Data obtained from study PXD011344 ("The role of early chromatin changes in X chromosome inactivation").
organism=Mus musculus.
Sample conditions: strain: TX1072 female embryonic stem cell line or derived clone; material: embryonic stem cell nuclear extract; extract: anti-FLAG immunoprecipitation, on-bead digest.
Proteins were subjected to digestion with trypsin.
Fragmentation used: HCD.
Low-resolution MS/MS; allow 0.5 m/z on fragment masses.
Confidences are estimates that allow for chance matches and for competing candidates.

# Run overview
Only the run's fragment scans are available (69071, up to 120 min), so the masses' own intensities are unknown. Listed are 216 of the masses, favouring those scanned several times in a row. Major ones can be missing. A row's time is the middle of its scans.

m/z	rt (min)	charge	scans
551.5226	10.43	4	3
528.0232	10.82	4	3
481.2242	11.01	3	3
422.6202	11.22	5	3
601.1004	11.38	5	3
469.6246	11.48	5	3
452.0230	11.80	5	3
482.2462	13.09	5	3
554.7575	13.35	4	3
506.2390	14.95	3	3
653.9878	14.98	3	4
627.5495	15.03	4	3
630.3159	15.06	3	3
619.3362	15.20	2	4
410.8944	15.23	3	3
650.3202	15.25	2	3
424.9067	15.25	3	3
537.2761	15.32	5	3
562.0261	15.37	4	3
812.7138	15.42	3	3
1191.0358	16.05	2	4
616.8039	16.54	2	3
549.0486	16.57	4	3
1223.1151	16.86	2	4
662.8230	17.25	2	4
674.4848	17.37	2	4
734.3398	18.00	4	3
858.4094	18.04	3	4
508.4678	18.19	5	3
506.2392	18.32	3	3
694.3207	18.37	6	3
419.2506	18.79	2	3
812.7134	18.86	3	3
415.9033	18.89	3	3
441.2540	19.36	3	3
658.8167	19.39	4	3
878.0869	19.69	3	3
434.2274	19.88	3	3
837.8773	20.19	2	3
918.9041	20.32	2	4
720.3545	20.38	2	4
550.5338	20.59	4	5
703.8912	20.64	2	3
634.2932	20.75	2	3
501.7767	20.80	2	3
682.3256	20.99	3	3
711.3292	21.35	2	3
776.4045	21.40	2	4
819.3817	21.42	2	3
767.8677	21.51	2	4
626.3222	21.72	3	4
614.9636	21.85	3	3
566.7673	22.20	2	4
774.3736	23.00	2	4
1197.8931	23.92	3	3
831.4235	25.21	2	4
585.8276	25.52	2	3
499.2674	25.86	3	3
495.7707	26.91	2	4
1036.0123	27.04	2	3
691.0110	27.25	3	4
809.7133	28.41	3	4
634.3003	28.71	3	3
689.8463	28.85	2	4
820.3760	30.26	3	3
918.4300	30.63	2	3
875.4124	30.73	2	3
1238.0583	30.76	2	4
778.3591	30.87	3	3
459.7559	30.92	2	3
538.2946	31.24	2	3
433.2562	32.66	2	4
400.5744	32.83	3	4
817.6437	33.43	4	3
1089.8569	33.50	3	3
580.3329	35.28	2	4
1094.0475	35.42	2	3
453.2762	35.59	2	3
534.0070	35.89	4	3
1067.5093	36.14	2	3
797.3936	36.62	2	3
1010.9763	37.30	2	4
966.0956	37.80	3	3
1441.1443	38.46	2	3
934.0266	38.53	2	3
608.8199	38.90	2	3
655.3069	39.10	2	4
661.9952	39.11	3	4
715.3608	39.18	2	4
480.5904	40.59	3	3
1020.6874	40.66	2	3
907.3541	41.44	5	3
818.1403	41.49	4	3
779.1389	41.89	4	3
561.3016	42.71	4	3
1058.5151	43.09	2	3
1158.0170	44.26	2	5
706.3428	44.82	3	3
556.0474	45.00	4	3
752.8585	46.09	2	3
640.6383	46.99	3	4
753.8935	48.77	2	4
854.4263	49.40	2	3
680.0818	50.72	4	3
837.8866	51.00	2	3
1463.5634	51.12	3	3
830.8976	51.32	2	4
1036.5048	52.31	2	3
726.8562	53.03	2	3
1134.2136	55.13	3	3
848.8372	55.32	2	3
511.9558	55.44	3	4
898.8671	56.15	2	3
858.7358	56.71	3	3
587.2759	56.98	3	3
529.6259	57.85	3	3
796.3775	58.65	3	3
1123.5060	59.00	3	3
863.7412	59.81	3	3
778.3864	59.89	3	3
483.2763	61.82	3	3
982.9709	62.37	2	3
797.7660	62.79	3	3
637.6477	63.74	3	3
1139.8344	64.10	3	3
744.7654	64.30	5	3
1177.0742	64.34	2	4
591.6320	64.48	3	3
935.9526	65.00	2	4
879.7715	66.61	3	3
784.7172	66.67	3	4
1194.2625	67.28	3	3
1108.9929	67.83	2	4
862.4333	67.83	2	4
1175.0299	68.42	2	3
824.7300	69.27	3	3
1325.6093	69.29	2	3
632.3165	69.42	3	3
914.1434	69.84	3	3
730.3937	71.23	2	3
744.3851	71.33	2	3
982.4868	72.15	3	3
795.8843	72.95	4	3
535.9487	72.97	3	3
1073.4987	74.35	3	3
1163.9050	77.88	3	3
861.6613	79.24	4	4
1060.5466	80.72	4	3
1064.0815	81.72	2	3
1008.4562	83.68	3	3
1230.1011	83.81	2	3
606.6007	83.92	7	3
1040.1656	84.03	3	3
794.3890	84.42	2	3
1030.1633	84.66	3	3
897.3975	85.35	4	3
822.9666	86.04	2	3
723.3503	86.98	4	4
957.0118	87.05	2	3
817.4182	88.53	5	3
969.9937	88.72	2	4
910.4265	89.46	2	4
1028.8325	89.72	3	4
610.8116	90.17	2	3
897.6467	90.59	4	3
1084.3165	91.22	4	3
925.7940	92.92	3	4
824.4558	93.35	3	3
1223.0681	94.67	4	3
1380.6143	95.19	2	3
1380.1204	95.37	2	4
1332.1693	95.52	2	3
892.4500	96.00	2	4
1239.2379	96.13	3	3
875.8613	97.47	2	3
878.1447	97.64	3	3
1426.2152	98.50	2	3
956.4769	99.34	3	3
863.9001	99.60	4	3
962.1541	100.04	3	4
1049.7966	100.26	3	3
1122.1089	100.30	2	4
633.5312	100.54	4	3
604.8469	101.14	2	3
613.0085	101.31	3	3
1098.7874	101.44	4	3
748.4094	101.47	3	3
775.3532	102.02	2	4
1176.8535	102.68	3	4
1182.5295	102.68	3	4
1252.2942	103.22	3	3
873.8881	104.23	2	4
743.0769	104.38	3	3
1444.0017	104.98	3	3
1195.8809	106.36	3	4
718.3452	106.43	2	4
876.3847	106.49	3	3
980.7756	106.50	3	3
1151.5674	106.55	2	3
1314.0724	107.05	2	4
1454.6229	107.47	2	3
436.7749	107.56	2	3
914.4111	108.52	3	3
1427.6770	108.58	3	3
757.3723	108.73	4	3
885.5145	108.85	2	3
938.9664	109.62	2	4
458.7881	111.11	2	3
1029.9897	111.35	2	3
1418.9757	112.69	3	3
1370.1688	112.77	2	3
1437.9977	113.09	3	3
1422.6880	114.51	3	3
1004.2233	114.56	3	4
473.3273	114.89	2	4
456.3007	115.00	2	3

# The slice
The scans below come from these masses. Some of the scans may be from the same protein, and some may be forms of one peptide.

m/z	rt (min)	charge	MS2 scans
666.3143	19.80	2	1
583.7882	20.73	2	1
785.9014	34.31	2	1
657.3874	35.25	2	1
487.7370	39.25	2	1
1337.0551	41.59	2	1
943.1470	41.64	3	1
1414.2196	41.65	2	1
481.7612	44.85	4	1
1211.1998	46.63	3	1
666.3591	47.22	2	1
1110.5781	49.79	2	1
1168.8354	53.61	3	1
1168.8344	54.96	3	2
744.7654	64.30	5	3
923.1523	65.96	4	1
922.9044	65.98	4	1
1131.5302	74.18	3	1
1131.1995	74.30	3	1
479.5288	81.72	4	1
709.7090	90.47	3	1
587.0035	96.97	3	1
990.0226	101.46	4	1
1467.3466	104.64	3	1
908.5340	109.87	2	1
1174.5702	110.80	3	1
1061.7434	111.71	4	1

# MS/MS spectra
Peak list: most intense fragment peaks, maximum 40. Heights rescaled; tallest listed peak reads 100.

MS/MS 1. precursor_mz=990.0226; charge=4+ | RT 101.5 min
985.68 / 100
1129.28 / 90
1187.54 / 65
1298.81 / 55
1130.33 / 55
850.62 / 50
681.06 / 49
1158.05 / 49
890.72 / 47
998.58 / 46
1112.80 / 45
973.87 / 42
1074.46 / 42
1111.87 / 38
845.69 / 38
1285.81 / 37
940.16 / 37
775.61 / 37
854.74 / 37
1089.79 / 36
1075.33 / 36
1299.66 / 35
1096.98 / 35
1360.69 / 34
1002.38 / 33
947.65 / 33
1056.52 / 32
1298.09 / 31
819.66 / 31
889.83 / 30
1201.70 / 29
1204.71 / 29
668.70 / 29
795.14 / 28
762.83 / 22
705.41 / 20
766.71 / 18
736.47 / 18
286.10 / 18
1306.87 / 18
Ranked matches: {"GLDISHISQRLESLSAATTFEPLEPVKDTDIQGFLK isolated at M+1": "90%"}
Source protein: Nuclear pore complex protein Nup93 (Nup93, Q8BJ71)
Marked peaks: 1129.28 = b21^2, 1298.81 = b24^2, 850.62 = y15^2, 681.06 = y12^2, 1074.46 = y29^3, 775.61 = b14^2, 854.74 = b16^2, 1089.79 = y19^2, 1360.69 = y12, 889.83 = b17^2, 705.41 = y6, 766.71 = b14-H2O^2, 736.47 = b7, 286.10 = b3

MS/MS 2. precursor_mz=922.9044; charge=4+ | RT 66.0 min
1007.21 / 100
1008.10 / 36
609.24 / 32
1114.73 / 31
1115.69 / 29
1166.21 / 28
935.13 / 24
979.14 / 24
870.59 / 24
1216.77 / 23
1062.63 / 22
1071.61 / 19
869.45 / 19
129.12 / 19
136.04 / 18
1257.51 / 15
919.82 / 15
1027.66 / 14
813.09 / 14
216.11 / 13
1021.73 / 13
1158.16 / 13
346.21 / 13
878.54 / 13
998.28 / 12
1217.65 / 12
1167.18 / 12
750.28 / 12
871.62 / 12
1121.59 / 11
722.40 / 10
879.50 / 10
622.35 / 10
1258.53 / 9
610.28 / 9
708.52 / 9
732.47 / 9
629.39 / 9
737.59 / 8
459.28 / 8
Ranked matches: {"SKDYDPYSDGETCSQGSEDNFDKELQQYIQAK": "99%"}
Source protein: Zinc finger CCCH domain-containing protein 8 (Zc3h8, Q9JJ48)
Marked peaks: 1007.21 = y17^2, 609.24 = b5, 1114.73 = y19^2, 1166.21 = y20^2, 870.59 = y14^2, 1216.77 = y21^2, 869.45 = b7, 129.12 = y1-H2O, 136.04 = imm Y, 1257.51 = b11, 1027.66 = y27^3, 813.09 = y13^2, 216.11 = b2, 346.21 = y3, 878.54 = y7, 750.28 = y6, 622.35 = y5, 1258.53 = b11 iso1, 610.28 = b5 iso1, 732.47 = y6-H2O, 629.39 = b11^2, 459.28 = y4

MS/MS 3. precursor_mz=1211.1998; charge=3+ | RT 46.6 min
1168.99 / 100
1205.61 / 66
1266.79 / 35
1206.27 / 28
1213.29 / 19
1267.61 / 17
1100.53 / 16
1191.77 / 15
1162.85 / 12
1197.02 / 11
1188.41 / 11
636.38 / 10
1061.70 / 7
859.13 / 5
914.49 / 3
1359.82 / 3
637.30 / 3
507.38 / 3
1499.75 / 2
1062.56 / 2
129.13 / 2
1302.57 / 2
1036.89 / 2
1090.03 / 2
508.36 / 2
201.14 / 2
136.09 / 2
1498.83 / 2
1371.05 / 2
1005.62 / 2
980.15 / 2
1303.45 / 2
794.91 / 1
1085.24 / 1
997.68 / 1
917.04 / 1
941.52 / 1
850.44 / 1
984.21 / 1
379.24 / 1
Ranked matches: {"TGYGGGFNERENVEYIEREESDGEYDEFGRK": "90%"}
Source protein: Zinc finger Ran-binding domain-containing protein 2 (Zranb2, Q9R020)
Marked peaks: 1205.61 = parent-H2O^3, 1266.79 = b22^2, 1100.53 = y9, 1162.85 = b30^3, 636.38 = y5, 1061.70 = y17^2, 914.49 = y7, 1359.82 = b24^2, 637.30 = y5 iso1, 507.38 = y4, 129.13 = y1-H2O, 1302.57 = y11, 136.09 = imm Y, 1303.45 = y11 iso1, 379.24 = b4

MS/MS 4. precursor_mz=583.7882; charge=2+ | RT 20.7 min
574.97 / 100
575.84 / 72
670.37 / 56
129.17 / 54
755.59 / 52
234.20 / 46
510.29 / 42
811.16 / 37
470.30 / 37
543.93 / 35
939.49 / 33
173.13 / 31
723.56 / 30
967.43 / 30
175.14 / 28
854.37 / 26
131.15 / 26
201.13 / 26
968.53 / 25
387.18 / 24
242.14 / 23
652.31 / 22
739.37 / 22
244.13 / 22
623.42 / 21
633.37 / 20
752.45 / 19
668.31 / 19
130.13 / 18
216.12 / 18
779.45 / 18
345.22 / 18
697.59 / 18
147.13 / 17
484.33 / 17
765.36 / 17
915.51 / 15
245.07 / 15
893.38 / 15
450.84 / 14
Ranked matches: {"QATNEIFESK": "99%"}
Source protein: Microtubule-associated tumor suppressor 1 homolog (Mtus1, Q5HZI1)
Marked peaks: 574.97 = parent-H2O^2, 129.17 = y1-H2O, 234.20 = y2, 510.29 = y4, 967.43 = y8, 387.18 = a4, 623.42 = y5, 752.45 = y6, 216.12 = y2-H2O, 345.22 = y3-H2O, 147.13 = y1, 484.33 = y8^2, 915.51 = b8-H2O

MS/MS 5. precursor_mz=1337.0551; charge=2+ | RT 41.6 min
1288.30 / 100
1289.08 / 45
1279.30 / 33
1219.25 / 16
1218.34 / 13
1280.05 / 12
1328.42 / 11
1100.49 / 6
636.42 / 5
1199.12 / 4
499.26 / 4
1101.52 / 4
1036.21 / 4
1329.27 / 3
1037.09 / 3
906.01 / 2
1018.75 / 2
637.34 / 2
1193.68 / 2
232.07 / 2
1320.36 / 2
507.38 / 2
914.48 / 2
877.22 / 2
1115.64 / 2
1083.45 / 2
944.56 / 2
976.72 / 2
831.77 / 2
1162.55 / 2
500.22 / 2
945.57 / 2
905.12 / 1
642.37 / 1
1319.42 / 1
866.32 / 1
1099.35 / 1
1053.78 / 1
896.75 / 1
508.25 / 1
Relative to scan 3, this peptide measures about 958.48 Da lighter. Recurring here: that scan's y4, y5 and y9.
Ranked matches: {"ENVEYIEREES[Phospho]DGEYDEFGRK": "80%"}
Source protein: Zinc finger Ran-binding domain-containing protein 2 (Zranb2, Q9R020), if the peptide is right
Marked peaks: 1288.30 = parent-H3PO4^2, 1328.42 = parent-H2O^2, 1100.49 = y9, 636.42 = y5, 637.34 = y5 iso1, 507.38 = y4, 1162.55 = b9

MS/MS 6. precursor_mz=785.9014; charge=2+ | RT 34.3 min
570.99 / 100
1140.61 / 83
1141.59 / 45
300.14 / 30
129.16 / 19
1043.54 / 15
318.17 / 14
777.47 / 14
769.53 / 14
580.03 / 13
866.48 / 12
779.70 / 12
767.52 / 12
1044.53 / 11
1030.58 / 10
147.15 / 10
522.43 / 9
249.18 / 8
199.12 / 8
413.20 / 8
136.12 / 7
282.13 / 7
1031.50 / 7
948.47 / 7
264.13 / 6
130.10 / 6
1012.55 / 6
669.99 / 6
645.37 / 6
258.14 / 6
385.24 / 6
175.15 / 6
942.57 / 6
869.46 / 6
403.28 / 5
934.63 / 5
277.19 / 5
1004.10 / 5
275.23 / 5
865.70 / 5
Ranked matches: {"ESTLPPEENSLVQK": "90%"}
Source protein: Kinesin-like protein KIF14 (Kif14, L0N7N1)
Marked peaks: 570.99 = y10^2, 1140.61 = y10, 1141.59 = y10 iso1, 300.14 = b3-H2O, 129.16 = y1-H2O, 1043.54 = y9, 318.17 = b3, 1044.53 = y9 iso1, 147.15 = y1, 522.43 = y9^2, 199.12 = b2-H2O, 413.20 = b4-H2O, 258.14 = y2-NH3, 403.28 = a4, 275.23 = y2

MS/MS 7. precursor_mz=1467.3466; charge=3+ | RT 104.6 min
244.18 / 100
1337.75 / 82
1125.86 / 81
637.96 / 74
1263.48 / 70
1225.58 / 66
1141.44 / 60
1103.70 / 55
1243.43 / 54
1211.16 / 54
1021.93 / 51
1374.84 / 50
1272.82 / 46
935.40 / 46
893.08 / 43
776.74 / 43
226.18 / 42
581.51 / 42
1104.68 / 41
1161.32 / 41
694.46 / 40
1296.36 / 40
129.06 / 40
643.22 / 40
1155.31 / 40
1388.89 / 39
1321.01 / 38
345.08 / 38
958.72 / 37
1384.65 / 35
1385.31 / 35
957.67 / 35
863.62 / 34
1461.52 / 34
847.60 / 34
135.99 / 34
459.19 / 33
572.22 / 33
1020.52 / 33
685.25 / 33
Ranked matches: {"RHPYFYAPELLYYAEQYNEILTQCCAEADKESCLTPK": "90%"}
Source protein: Albumin (Alb, P07724)
Marked peaks: 244.18 = y2, 1337.75 = b21^2, 637.96 = b10^2, 935.40 = b7, 893.08 = b14^2, 226.18 = y2-H2O, 581.51 = b9^2, 1161.32 = b9, 694.46 = b11^2, 129.06 = a1 or y1-H2O, 345.08 = y3, 957.67 = b15^2, 1461.52 = parent-H2O^3, 135.99 = imm Y, 1020.52 = y9

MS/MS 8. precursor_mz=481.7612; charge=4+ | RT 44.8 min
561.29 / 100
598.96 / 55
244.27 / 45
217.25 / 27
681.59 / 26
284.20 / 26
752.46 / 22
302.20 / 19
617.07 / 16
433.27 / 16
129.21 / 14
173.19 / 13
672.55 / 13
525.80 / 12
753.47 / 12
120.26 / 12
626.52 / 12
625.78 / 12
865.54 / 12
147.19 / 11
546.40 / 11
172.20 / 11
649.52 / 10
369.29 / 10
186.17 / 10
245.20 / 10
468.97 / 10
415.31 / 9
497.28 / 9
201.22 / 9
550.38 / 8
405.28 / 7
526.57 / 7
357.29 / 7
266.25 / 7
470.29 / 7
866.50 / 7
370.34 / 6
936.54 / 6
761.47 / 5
Ranked matches: {"LSTMIQEANAISDKFKK": "99%"}
Source protein: Kinesin-like protein KIF14 (Kif14, L0N7N1)
Marked peaks: 561.29 = y10^2, 217.25 = b4^2, 284.20 = b3-H2O, 752.46 = y6, 302.20 = b3, 617.07 = y11-H2O^2, 433.27 = b4, 173.19 = a2, 525.80 = y9^2, 753.47 = y6 iso1, 120.26 = imm F, 625.78 = y11^2, 865.54 = y7, 147.19 = y1, 546.40 = b5, 468.97 = y8^2, 415.31 = b4-H2O, 201.22 = b2, 550.38 = y4, 866.50 = y7 iso1, 936.54 = y8

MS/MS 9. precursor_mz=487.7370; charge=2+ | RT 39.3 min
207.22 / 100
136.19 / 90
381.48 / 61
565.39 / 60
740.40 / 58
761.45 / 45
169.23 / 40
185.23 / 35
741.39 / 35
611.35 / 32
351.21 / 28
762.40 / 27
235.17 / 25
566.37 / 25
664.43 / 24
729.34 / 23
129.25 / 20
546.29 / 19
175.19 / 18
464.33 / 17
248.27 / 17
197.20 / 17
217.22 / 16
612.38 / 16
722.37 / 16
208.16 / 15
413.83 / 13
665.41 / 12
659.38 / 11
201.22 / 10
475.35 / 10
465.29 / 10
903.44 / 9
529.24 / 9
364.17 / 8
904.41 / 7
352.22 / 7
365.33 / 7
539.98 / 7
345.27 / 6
Ranked matches: {"AYEFLCTK": "99%"}
Source protein: DnaJ heat shock protein family (Hsp40) member C13 (Dnajc13, D4AFX7)
Marked peaks: 207.22 = a2, 136.19 = imm Y, 740.40 = y6, 741.39 = y6 iso1, 611.35 = y5, 351.21 = y3, 235.17 = b2, 464.33 = y4, 248.27 = y2, 217.22 = b2-H2O, 612.38 = y5 iso1, 722.37 = y6-H2O, 903.44 = y7, 364.17 = b3, 352.22 = y3 iso1

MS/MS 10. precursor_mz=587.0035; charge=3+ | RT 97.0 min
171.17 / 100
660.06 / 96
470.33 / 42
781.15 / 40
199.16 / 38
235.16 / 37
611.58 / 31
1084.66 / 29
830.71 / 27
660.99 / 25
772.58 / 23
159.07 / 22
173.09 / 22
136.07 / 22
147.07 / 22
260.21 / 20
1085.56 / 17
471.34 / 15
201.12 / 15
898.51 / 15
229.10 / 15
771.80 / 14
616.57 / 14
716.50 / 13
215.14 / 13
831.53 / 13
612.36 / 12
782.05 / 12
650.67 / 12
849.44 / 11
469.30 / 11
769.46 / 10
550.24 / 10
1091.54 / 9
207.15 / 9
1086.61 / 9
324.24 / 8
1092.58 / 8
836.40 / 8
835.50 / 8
Ranked matches: {"VVELPHWEWLPLLK": "99%"}
Source protein: FAST kinase domain-containing protein 5, mitochondrial (Fastkd5, Q7TMV3)
Marked peaks: 171.17 = a2, 660.06 = y10^2, 470.33 = y4, 781.15 = y12^2, 199.16 = b2, 611.58 = y9^2, 1084.66 = y8, 830.71 = y13^2, 159.07 = imm W, 147.07 = y1, 260.21 = y2, 1085.56 = y8 iso1, 471.34 = y4 iso1, 898.51 = y7, 716.50 = y11^2, 769.46 = y6

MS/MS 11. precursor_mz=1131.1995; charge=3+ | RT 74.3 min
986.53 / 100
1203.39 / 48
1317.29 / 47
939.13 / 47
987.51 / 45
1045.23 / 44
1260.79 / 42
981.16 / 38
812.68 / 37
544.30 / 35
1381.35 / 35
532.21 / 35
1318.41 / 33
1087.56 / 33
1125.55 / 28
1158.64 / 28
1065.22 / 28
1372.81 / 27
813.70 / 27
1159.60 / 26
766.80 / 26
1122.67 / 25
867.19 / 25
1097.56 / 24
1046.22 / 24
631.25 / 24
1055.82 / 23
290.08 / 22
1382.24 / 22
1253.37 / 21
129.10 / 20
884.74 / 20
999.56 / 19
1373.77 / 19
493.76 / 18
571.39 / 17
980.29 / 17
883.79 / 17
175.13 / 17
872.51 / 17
Ranked matches: {"SSDLEVQLDANMKPMPFNSEATPTEDGAQLR": "90%"}
Source protein: FAST kinase domain-containing protein 5, mitochondrial (Fastkd5, Q7TMV3)
Marked peaks: 986.53 = y9, 1203.39 = y22^2 or b22^2, 1317.29 = y24^2, 1045.23 = y19^2, 1260.79 = y23^2, 981.16 = y18^2, 544.30 = y5, 1381.35 = y25^2, 532.21 = b5, 1087.56 = y10, 1125.55 = parent-H2O^3, 1158.64 = y11, 1159.60 = y11 iso1, 867.19 = y16^2, 631.25 = b6, 290.08 = b3, 493.76 = y9^2, 175.13 = y1 or b2, 872.51 = b8

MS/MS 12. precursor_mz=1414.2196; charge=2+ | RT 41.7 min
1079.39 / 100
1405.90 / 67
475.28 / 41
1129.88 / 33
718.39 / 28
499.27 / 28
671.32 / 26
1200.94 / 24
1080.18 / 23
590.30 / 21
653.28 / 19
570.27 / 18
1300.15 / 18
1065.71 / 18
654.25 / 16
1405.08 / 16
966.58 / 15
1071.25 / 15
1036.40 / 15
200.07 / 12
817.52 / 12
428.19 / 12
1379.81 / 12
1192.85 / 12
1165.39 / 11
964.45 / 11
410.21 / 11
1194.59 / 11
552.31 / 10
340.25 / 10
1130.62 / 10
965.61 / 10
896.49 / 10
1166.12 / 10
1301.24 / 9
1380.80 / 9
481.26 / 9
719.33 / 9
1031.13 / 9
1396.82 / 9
Ranked matches: {"EVAQAATPQNPVNQGKETFVQDSQLK": "99%"}
Source protein: G2 and S phase-expressed protein 1 (Gtse1, Q8R080)
Marked peaks: 1079.39 = y19^2, 475.28 = y4, 1129.88 = y20^2, 718.39 = y6, 499.27 = b5, 671.32 = b7, 1200.94 = y22^2, 590.30 = y5, 653.28 = b7-H2O, 570.27 = b6, 1300.15 = y24^2, 1065.71 = y9, 1405.08 = parent-H2O^2, 966.58 = y17^2, 817.52 = y7, 428.19 = b4, 1379.81 = y12, 1165.39 = y21^2, 964.45 = y8, 410.21 = b4-H2O, 1194.59 = y10, 552.31 = b6-H2O, 896.49 = b9, 1380.80 = y12 iso1, 481.26 = b5-H2O, 719.33 = y6 iso1

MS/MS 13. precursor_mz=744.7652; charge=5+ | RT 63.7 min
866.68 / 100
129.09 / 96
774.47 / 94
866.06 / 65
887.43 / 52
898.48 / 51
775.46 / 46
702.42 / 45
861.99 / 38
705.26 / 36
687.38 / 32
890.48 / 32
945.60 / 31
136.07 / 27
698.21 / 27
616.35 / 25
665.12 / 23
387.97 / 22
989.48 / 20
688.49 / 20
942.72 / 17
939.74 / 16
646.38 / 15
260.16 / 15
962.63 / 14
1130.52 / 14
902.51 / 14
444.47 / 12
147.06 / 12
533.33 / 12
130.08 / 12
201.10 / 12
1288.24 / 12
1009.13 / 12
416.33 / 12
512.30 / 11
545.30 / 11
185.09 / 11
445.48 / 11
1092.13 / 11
Ranked matches: {"QSTEKQEGTLKQAQSSTEIPLQAESGQGTEEEAAK isolated at M+1": "85%"}
Source protein: A-kinase anchor protein 12 (Akap12, Q9WTQ5)
Marked peaks: 866.68 = b16^2, 129.09 = y1-H2O, 774.47 = y15^2, 702.42 = b6, 989.48 = b9, 962.63 = y9, 147.06 = y1, 201.10 = y2-NH3, 416.33 = b7^2, 1092.13 = y31^3

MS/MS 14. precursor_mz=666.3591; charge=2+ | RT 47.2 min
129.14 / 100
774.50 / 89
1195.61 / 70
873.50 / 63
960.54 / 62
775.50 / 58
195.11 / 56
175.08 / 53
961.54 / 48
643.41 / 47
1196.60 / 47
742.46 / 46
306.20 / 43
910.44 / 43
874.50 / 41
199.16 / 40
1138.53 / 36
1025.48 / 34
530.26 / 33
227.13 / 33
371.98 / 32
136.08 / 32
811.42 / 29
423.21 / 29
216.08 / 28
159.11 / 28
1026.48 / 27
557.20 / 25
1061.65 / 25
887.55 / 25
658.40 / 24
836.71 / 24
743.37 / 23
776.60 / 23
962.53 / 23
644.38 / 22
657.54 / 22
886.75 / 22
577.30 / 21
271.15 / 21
Ranked matches: {"GVNTSVMLQNLR": "99%"}
Source protein: Sperm-associated antigen 5 (Spag5, Q7TME2)
Marked peaks: 129.14 = a2, 774.50 = y6, 873.50 = y7, 960.54 = y8, 775.50 = y6 iso1, 175.08 = y1, 961.54 = y8 iso1, 643.41 = y5, 874.50 = y7 iso1, 530.26 = y4, 1061.65 = y9, 644.38 = y5 iso1, 657.54 = parent-H2O^2, 271.15 = b3

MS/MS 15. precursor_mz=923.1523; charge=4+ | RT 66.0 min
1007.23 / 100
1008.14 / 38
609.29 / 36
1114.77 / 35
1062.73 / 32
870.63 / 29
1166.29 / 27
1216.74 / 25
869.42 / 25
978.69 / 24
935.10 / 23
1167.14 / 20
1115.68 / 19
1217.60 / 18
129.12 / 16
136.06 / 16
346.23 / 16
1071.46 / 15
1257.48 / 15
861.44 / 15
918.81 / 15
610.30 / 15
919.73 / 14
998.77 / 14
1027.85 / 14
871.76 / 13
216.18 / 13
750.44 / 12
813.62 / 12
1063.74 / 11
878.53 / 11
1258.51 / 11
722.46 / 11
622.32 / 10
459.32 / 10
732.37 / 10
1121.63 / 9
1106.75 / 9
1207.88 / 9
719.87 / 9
Ranked matches: {"SKDYDPYSDGETCSQGSEDNFDKELQQYIQAK isolated at M+1": "85%"}
Source protein: Zinc finger CCCH domain-containing protein 8 (Zc3h8, Q9JJ48)
Marked peaks: 1007.23 = y17^2, 609.29 = b5, 1114.77 = y19^2, 870.63 = y14^2, 1166.29 = y20^2, 1216.74 = y21^2, 869.42 = b7, 978.69 = y16^2, 935.10 = y15^2 or y25-H2O^3, 129.12 = y1-H2O, 136.06 = imm Y, 346.23 = y3, 1071.46 = b9, 1257.48 = b11, 861.44 = y7-NH3, 918.81 = parent-H2O^4, 610.30 = b5 iso1, 1027.85 = y27^3, 216.18 = b2, 750.44 = y6, 878.53 = y7, 1258.51 = b11 iso1, 622.32 = y5, 459.32 = y4, 732.37 = y6-H2O

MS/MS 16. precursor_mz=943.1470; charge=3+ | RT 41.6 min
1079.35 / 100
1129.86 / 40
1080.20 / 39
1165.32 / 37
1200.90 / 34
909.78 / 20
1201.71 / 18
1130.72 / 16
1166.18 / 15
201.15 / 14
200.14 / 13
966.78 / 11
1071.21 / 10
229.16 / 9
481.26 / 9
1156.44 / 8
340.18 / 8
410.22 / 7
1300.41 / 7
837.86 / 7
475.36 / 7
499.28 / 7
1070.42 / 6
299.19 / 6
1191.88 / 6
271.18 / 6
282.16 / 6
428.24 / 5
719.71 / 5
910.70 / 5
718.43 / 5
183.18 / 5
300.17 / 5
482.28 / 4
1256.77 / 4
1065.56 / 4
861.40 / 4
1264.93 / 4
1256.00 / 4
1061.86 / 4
Same neutral mass as scan 12, at another charge and at about the same time. Recurring here: scan 12's y6, y9, y17^2, y19^2, y20^2, y21^2, y22^2 and y24^2.
Ranked matches: {"EVAQAATPQNPVNQGKETFVQDSQLK": "99%"}
Source protein: G2 and S phase-expressed protein 1 (Gtse1, Q8R080)
Marked peaks: 1079.35 = y19^2, 1129.86 = y20^2, 1165.32 = y21^2, 1200.90 = y22^2, 909.78 = y16^2, 201.15 = a2, 966.78 = y17^2, 229.16 = b2, 481.26 = b5-H2O, 410.22 = b4-H2O, 1300.41 = y24^2, 475.36 = y4, 499.28 = b5, 282.16 = b3-H2O, 428.24 = b4, 718.43 = y6, 1065.56 = y9, 1264.93 = y23^2

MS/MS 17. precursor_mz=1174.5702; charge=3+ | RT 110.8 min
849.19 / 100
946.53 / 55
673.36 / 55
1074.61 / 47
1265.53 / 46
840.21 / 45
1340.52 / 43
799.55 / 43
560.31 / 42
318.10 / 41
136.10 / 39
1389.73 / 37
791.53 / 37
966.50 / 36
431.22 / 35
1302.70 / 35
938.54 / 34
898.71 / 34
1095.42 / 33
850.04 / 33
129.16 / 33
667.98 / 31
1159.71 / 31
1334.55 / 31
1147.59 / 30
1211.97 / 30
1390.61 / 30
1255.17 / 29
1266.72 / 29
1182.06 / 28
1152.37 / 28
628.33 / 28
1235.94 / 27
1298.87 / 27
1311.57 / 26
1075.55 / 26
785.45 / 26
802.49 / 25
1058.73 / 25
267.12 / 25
Ranked matches: {"EHPVSGPYVEGLSMNVVSSYSDIQSWLELGNK": "99%"}
Source protein: Kinesin-like protein KIF14 (Kif14, L0N7N1)
Marked peaks: 849.19 = b16^2, 946.53 = y8, 673.36 = y6, 1074.61 = y9, 1265.53 = b12, 799.55 = b15^2, 560.31 = y5, 318.10 = y3, 136.10 = imm Y, 1389.73 = y12, 966.50 = b9, 431.22 = y4, 1302.70 = y11, 898.71 = b17^2, 1095.42 = b10, 129.16 = y1-H2O, 1390.61 = y12 iso1, 1266.72 = b12 iso1, 1152.37 = b11, 1075.55 = y9 iso1, 1058.73 = b20-NH3^2, 267.12 = b2

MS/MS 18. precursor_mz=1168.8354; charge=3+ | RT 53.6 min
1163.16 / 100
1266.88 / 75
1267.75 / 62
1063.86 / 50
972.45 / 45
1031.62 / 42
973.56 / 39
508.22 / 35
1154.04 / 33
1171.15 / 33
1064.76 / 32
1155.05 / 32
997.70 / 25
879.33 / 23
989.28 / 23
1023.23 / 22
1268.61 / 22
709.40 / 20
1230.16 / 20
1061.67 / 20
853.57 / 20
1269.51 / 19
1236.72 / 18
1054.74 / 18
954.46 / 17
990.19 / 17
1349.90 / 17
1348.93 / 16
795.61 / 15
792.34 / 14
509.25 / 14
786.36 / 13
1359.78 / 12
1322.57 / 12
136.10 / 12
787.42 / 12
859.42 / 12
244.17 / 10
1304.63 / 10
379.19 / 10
Ranked matches: {"TGYGGGFNERENVEYIEREESDGEYDEFGR isolated at M+1": "55%"}
Source protein: Zinc finger Ran-binding domain-containing protein 2 (Zranb2, Q9R020), if the peptide is right
Marked peaks: 1266.88 = b22^2, 972.45 = y8, 508.22 = y4, 997.70 = y16^2, 1061.67 = y27^3 or y17^2, 954.46 = y8-H2O, 509.25 = y4 iso1, 786.36 = y6, 1359.78 = b24^2, 136.10 = imm Y, 859.42 = y14^2, 379.19 = y3 or b4

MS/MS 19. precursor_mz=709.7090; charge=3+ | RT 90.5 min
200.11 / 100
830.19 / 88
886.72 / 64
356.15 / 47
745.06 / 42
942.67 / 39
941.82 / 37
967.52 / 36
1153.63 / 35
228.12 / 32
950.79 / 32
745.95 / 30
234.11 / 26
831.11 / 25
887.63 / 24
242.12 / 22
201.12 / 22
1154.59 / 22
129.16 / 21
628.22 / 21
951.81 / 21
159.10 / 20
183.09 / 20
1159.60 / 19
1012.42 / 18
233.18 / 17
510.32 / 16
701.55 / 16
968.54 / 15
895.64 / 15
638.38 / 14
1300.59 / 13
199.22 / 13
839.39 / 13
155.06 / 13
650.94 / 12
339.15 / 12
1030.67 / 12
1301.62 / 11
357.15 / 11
Ranked matches: {"NLQLGISTFWSLEKFESK": "99%"}
Source protein: Kinesin-like protein KIF14 (Kif14, L0N7N1)
Marked peaks: 200.11 = a2, 830.19 = y14^2, 886.72 = y15^2, 356.15 = b3, 745.06 = y12^2, 967.52 = y8, 1153.63 = y9, 228.12 = b2, 950.79 = y16^2, 234.11 = y2, 1154.59 = y9 iso1, 129.16 = y1-H2O, 159.10 = imm W, 510.32 = y4, 701.55 = y11^2, 968.54 = y8 iso1, 638.38 = y5, 1300.59 = y10, 650.94 = y10^2, 339.15 = b3-NH3, 1301.62 = y10 iso1, 357.15 = b3 iso1

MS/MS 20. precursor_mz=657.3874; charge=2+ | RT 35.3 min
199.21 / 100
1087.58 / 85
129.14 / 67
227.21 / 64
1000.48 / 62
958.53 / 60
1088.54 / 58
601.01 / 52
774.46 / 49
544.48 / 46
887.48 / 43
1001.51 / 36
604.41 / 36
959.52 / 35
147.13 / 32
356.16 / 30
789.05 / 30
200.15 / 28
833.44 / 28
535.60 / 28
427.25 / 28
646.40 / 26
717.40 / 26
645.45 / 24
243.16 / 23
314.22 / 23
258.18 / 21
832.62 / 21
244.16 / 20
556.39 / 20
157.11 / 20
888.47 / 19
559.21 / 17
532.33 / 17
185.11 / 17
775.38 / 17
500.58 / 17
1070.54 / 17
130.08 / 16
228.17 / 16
Ranked matches: {"ILEALEIEKQK": "99%"}
Source protein: Kinesin-like protein KIF14 (Kif14, L0N7N1)
Marked peaks: 199.21 = a2, 1087.58 = y9, 129.14 = y1-H2O, 227.21 = b2, 958.53 = y8, 1088.54 = y9 iso1, 601.01 = y10^2, 774.46 = y6, 544.48 = y9^2, 887.48 = y7, 959.52 = y8 iso1, 147.13 = y1, 356.16 = b3, 427.25 = b4, 645.45 = y5, 314.22 = y5-H2O^2, 258.18 = y2-NH3, 888.47 = y7 iso1, 532.33 = y4, 775.38 = y6 iso1, 1070.54 = y9-NH3

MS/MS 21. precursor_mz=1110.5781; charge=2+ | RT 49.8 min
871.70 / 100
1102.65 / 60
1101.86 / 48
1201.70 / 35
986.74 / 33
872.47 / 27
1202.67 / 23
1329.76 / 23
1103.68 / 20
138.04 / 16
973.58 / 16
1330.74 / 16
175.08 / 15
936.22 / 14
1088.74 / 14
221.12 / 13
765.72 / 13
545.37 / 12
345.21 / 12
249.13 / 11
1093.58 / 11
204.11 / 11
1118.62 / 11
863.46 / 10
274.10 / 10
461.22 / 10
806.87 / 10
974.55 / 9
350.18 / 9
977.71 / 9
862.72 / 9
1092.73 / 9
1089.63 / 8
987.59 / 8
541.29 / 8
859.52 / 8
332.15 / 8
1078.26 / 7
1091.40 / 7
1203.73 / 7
Ranked matches: {"TFTEPDSLKVENSQVTVAVR": "99%"}
Source protein: Kinesin-like protein KIF14 (Kif14, L0N7N1)
Marked peaks: 871.70 = y16^2, 1102.65 = y10, 1101.86 = parent-H2O^2, 1201.70 = y11, 986.74 = y18^2, 1202.67 = y11 iso1, 1329.76 = y12, 1103.68 = y10 iso1, 973.58 = y9, 1330.74 = y12 iso1, 175.08 = y1, 936.22 = y17^2, 221.12 = a2, 765.72 = y14^2, 545.37 = y5, 345.21 = y3, 249.13 = b2, 1118.62 = b10, 863.46 = a8, 274.10 = y2, 461.22 = b4-H2O, 974.55 = y9 iso1, 350.18 = b3, 977.71 = y18-H2O^2, 862.72 = y16-H2O^2, 859.52 = y8, 332.15 = b3-H2O

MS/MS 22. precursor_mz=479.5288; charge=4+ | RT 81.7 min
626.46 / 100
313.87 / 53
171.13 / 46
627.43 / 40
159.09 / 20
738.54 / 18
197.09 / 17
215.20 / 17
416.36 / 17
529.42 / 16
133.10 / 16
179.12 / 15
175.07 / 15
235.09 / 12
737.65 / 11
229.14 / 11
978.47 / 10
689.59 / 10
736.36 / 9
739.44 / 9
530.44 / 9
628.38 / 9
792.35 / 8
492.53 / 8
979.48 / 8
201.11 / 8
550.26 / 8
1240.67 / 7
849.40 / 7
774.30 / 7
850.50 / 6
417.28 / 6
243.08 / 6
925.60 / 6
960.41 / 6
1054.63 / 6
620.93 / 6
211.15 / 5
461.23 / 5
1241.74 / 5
Compared with scan 10, this peptide measures about 156.10 Da heavier. Moved by the same mass: scan 10's y2 to 416.36 (y3 here), y4 to 626.46 (y5 here), y6 to 925.60 (y7 here), y7 to 1054.63 (y8 here), y8 to 1240.67 (y9 here).
Ranked matches: {"VVELPHWEWLPLLKR": "99%"}
Source protein: FAST kinase domain-containing protein 5, mitochondrial (Fastkd5, Q7TMV3)
Marked peaks: 626.46 = y5, 313.87 = y5^2, 171.13 = a2, 627.43 = y5 iso1, 159.09 = imm W, 416.36 = y3, 529.42 = y4, 175.07 = y1, 689.59 = y10^2, 492.53 = y11^3, 1240.67 = y9, 417.28 = y3 iso1, 925.60 = y7, 1054.63 = y8, 620.93 = y9^2, 1241.74 = y9 iso1

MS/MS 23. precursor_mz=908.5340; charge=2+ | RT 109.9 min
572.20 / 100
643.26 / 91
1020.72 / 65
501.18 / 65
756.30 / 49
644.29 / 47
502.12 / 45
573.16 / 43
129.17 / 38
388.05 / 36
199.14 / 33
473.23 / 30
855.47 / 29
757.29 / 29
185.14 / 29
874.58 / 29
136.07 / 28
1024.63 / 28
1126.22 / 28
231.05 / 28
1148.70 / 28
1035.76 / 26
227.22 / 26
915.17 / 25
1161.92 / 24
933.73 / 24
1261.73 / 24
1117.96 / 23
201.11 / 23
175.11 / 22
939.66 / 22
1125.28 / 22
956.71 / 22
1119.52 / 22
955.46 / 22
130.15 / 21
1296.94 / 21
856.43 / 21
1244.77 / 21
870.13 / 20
Ranked matches: {"LLAEQLQSLTLFLQAK": "90%"}
Source protein: Sperm-associated antigen 5 (Spag5, Q7TME2)
Marked peaks: 1020.72 = y9, 129.17 = y1-H2O, 199.14 = a2, 855.47 = a8, 1148.70 = y10, 227.22 = b2, 933.73 = y8, 1261.73 = y11, 201.11 = y2-NH3, 1244.77 = y11-NH3

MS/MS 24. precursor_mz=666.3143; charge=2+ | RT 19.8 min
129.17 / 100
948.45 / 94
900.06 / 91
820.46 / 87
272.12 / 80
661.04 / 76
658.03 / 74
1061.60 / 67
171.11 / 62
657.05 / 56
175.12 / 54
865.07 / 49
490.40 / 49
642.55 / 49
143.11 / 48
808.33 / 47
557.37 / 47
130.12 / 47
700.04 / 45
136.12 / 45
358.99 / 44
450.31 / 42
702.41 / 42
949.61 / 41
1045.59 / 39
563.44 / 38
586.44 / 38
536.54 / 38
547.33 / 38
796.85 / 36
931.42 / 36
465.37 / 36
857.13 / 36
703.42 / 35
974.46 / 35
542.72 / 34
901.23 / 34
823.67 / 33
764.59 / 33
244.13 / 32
Ranked matches: no reliable match

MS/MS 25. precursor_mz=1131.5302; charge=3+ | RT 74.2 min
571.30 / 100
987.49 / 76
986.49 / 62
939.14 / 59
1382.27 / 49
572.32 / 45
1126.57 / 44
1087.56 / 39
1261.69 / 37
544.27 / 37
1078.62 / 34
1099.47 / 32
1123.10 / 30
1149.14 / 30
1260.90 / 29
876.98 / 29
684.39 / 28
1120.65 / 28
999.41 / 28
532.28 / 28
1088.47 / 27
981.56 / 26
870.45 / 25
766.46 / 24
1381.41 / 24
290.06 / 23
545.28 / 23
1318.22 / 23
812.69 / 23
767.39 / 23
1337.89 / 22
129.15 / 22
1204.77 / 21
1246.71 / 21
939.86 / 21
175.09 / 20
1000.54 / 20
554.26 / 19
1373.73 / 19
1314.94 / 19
Ranked matches: {"SSDLEVQLDANMKPMPFNSEATPTEDGAQLR isolated at M+1": "35%", "SSDLEVQLDANMKPMPFN[Deamidated]SEATPTEDGAQLR": "35%", "SSDLEVQLDAN[Deamidated]MKPMPFNSEATPTEDGAQLR": "5%"}
Source protein: FAST kinase domain-containing protein 5, mitochondrial (Fastkd5, Q7TMV3), if the peptide is right
Marked peaks for the first candidate: 987.49 = b9, 986.49 = y9, 1087.56 = y10, 544.27 = y5, 1260.90 = y23^2, 532.28 = b5, 1088.47 = y10 iso1, 1381.41 = y25^2, 290.06 = b3, 175.09 = b2 or y1

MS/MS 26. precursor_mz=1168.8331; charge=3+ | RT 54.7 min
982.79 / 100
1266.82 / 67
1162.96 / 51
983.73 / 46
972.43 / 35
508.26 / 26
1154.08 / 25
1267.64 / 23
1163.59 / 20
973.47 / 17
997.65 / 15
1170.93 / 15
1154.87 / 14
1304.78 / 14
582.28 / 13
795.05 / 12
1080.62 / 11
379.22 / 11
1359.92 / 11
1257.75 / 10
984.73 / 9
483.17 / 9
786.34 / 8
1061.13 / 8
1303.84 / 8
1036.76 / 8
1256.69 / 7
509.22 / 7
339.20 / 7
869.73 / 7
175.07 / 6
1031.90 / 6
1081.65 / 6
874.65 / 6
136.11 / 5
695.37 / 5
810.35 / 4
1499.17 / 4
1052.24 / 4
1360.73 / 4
Ranked matches: {"TGYGGGFNERENVEYIEREESDGEYDEFGR isolated at M+1": "25%", "TGYGGGFN[Deamidated]ERENVEYIEREESDGEYDEFGR": "10%"}
Source protein: Zinc finger Ran-binding domain-containing protein 2 (Zranb2, Q9R020), if the peptide is right
Marked peaks for the first candidate: 1266.82 = b22^2, 1162.96 = parent-H2O^3, 972.43 = y8, 508.26 = y4, 973.47 = y8 iso1, 997.65 = y16^2, 795.05 = y13^2, 379.22 = y3 or b4, 1359.92 = b24^2, 1257.75 = b22-H2O^2, 786.34 = y6, 509.22 = y4 iso1, 175.07 = y1, 874.65 = y21^3, 136.11 = imm Y

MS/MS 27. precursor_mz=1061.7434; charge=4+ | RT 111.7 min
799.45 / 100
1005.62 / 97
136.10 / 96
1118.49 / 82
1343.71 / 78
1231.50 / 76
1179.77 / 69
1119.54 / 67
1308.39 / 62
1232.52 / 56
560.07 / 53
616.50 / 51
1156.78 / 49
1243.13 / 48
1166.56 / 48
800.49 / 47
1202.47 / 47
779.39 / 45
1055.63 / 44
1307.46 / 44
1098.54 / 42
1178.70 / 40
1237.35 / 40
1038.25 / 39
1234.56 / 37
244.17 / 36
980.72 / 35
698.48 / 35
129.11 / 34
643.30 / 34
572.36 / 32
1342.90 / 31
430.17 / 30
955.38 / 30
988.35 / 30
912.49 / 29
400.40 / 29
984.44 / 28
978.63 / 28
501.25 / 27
Relative to scan 7, this peptide measures about 156.07 Da lighter. The peaks in common include scan 7's y2. Shifted by that mass, divided by the ion's charge: that scan's b7 to 779.39 (b6 here), b10^2 to 560.07 (b9^2 here), b11^2 to 616.50 (b10^2 here).
Ranked matches: {"HPYFYAPELLYYAEQYNEILTQCCAEADKESCLTPK": "90%"}
Source protein: Albumin (Alb, P07724)
Marked peaks: 136.10 = imm Y, 1118.49 = b9, 1231.50 = b10, 1179.77 = y31^3 or y21^2, 1119.54 = b9 iso1, 1308.39 = y23^2, 1232.52 = b10 iso1, 560.07 = b9^2, 616.50 = b10^2, 1156.78 = b29^3, 779.39 = b6, 1098.54 = y20^2, 244.17 = y2, 129.11 = y1-H2O, 988.35 = b8-NH3

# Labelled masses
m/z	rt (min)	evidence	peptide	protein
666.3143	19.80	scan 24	unassigned	-
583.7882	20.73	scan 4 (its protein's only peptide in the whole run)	QATNEIFESK	Mtus1 (rests on one peptide)
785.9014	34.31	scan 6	ESTLPPEENSLVQK	Kif14
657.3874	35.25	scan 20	ILEALEIEKQK	Kif14
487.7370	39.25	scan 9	AYEFLCTK	Dnajc13
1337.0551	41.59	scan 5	ENVEYIEREES[Phospho]DGEYDEFGRK (uncertain)	Zranb2, if the peptide is right
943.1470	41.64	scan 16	EVAQAATPQNPVNQGKETFVQDSQLK	Gtse1
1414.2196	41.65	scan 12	EVAQAATPQNPVNQGKETFVQDSQLK	Gtse1
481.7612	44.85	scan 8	LSTMIQEANAISDKFKK	Kif14
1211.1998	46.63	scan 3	TGYGGGFNERENVEYIEREESDGEYDEFGRK	Zranb2
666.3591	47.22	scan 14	GVNTSVMLQNLR	Spag5
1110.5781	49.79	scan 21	TFTEPDSLKVENSQVTVAVR	Kif14
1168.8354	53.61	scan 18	TGYGGGFNERENVEYIEREESDGEYDEFGR isolated at M+1 (uncertain)	Zranb2, if the peptide is right
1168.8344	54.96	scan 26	TGYGGGFNERENVEYIEREESDGEYDEFGR isolated at M+1 (only a guess)	Zranb2, if the peptide is right
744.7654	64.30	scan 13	QSTEKQEGTLKQAQSSTEIPLQAESGQGTEEEAAK isolated at M+1	Akap12
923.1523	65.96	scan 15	SKDYDPYSDGETCSQGSEDNFDKELQQYIQAK isolated at M+1	Zc3h8
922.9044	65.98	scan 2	SKDYDPYSDGETCSQGSEDNFDKELQQYIQAK	Zc3h8
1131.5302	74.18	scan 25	SSDLEVQLDANMKPMPFNSEATPTEDGAQLR isolated at M+1 (only a guess)	Fastkd5, if the peptide is right
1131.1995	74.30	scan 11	SSDLEVQLDANMKPMPFNSEATPTEDGAQLR	Fastkd5
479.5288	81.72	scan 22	VVELPHWEWLPLLKR	Fastkd5
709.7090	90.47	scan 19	NLQLGISTFWSLEKFESK	Kif14
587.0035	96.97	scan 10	VVELPHWEWLPLLK	Fastkd5
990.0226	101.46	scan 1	GLDISHISQRLESLSAATTFEPLEPVKDTDIQGFLK isolated at M+1	Nup93
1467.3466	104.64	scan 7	RHPYFYAPELLYYAEQYNEILTQCCAEADKESCLTPK	Alb
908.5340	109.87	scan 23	LLAEQLQSLTLFLQAK	Spag5
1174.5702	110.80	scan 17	EHPVSGPYVEGLSMNVVSSYSDIQSWLELGNK	Kif14
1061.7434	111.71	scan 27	HPYFYAPELLYYAEQYNEILTQCCAEADKESCLTPK	Alb

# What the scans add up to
- Scans 6, 8, 17, 19, 20 and 21: 6 peptides of Kinesin-like protein KIF14 (Kif14, L0N7N1). These scans cover residues 366-399, 558-589, 1086-1096, 1126-1142 and 1165-1182 of its 1674 residues.
- Scans 7 and 27: 2 peptides of Albumin (Alb, P07724). These scans cover residues 169-205 of its 608 residues.
- Scans 10, 11 and 22: 3 peptides of FAST kinase domain-containing protein 5, mitochondrial (Fastkd5, Q7TMV3). These scans cover residues 586-616 and 730-744 of its 762 residues. Scan 25 may belong here too.
- Scans 14 and 23: 2 peptides of Sperm-associated antigen 5 (Spag5, Q7TME2). These scans cover residues 329-340 and 847-862 of its 1165 residues.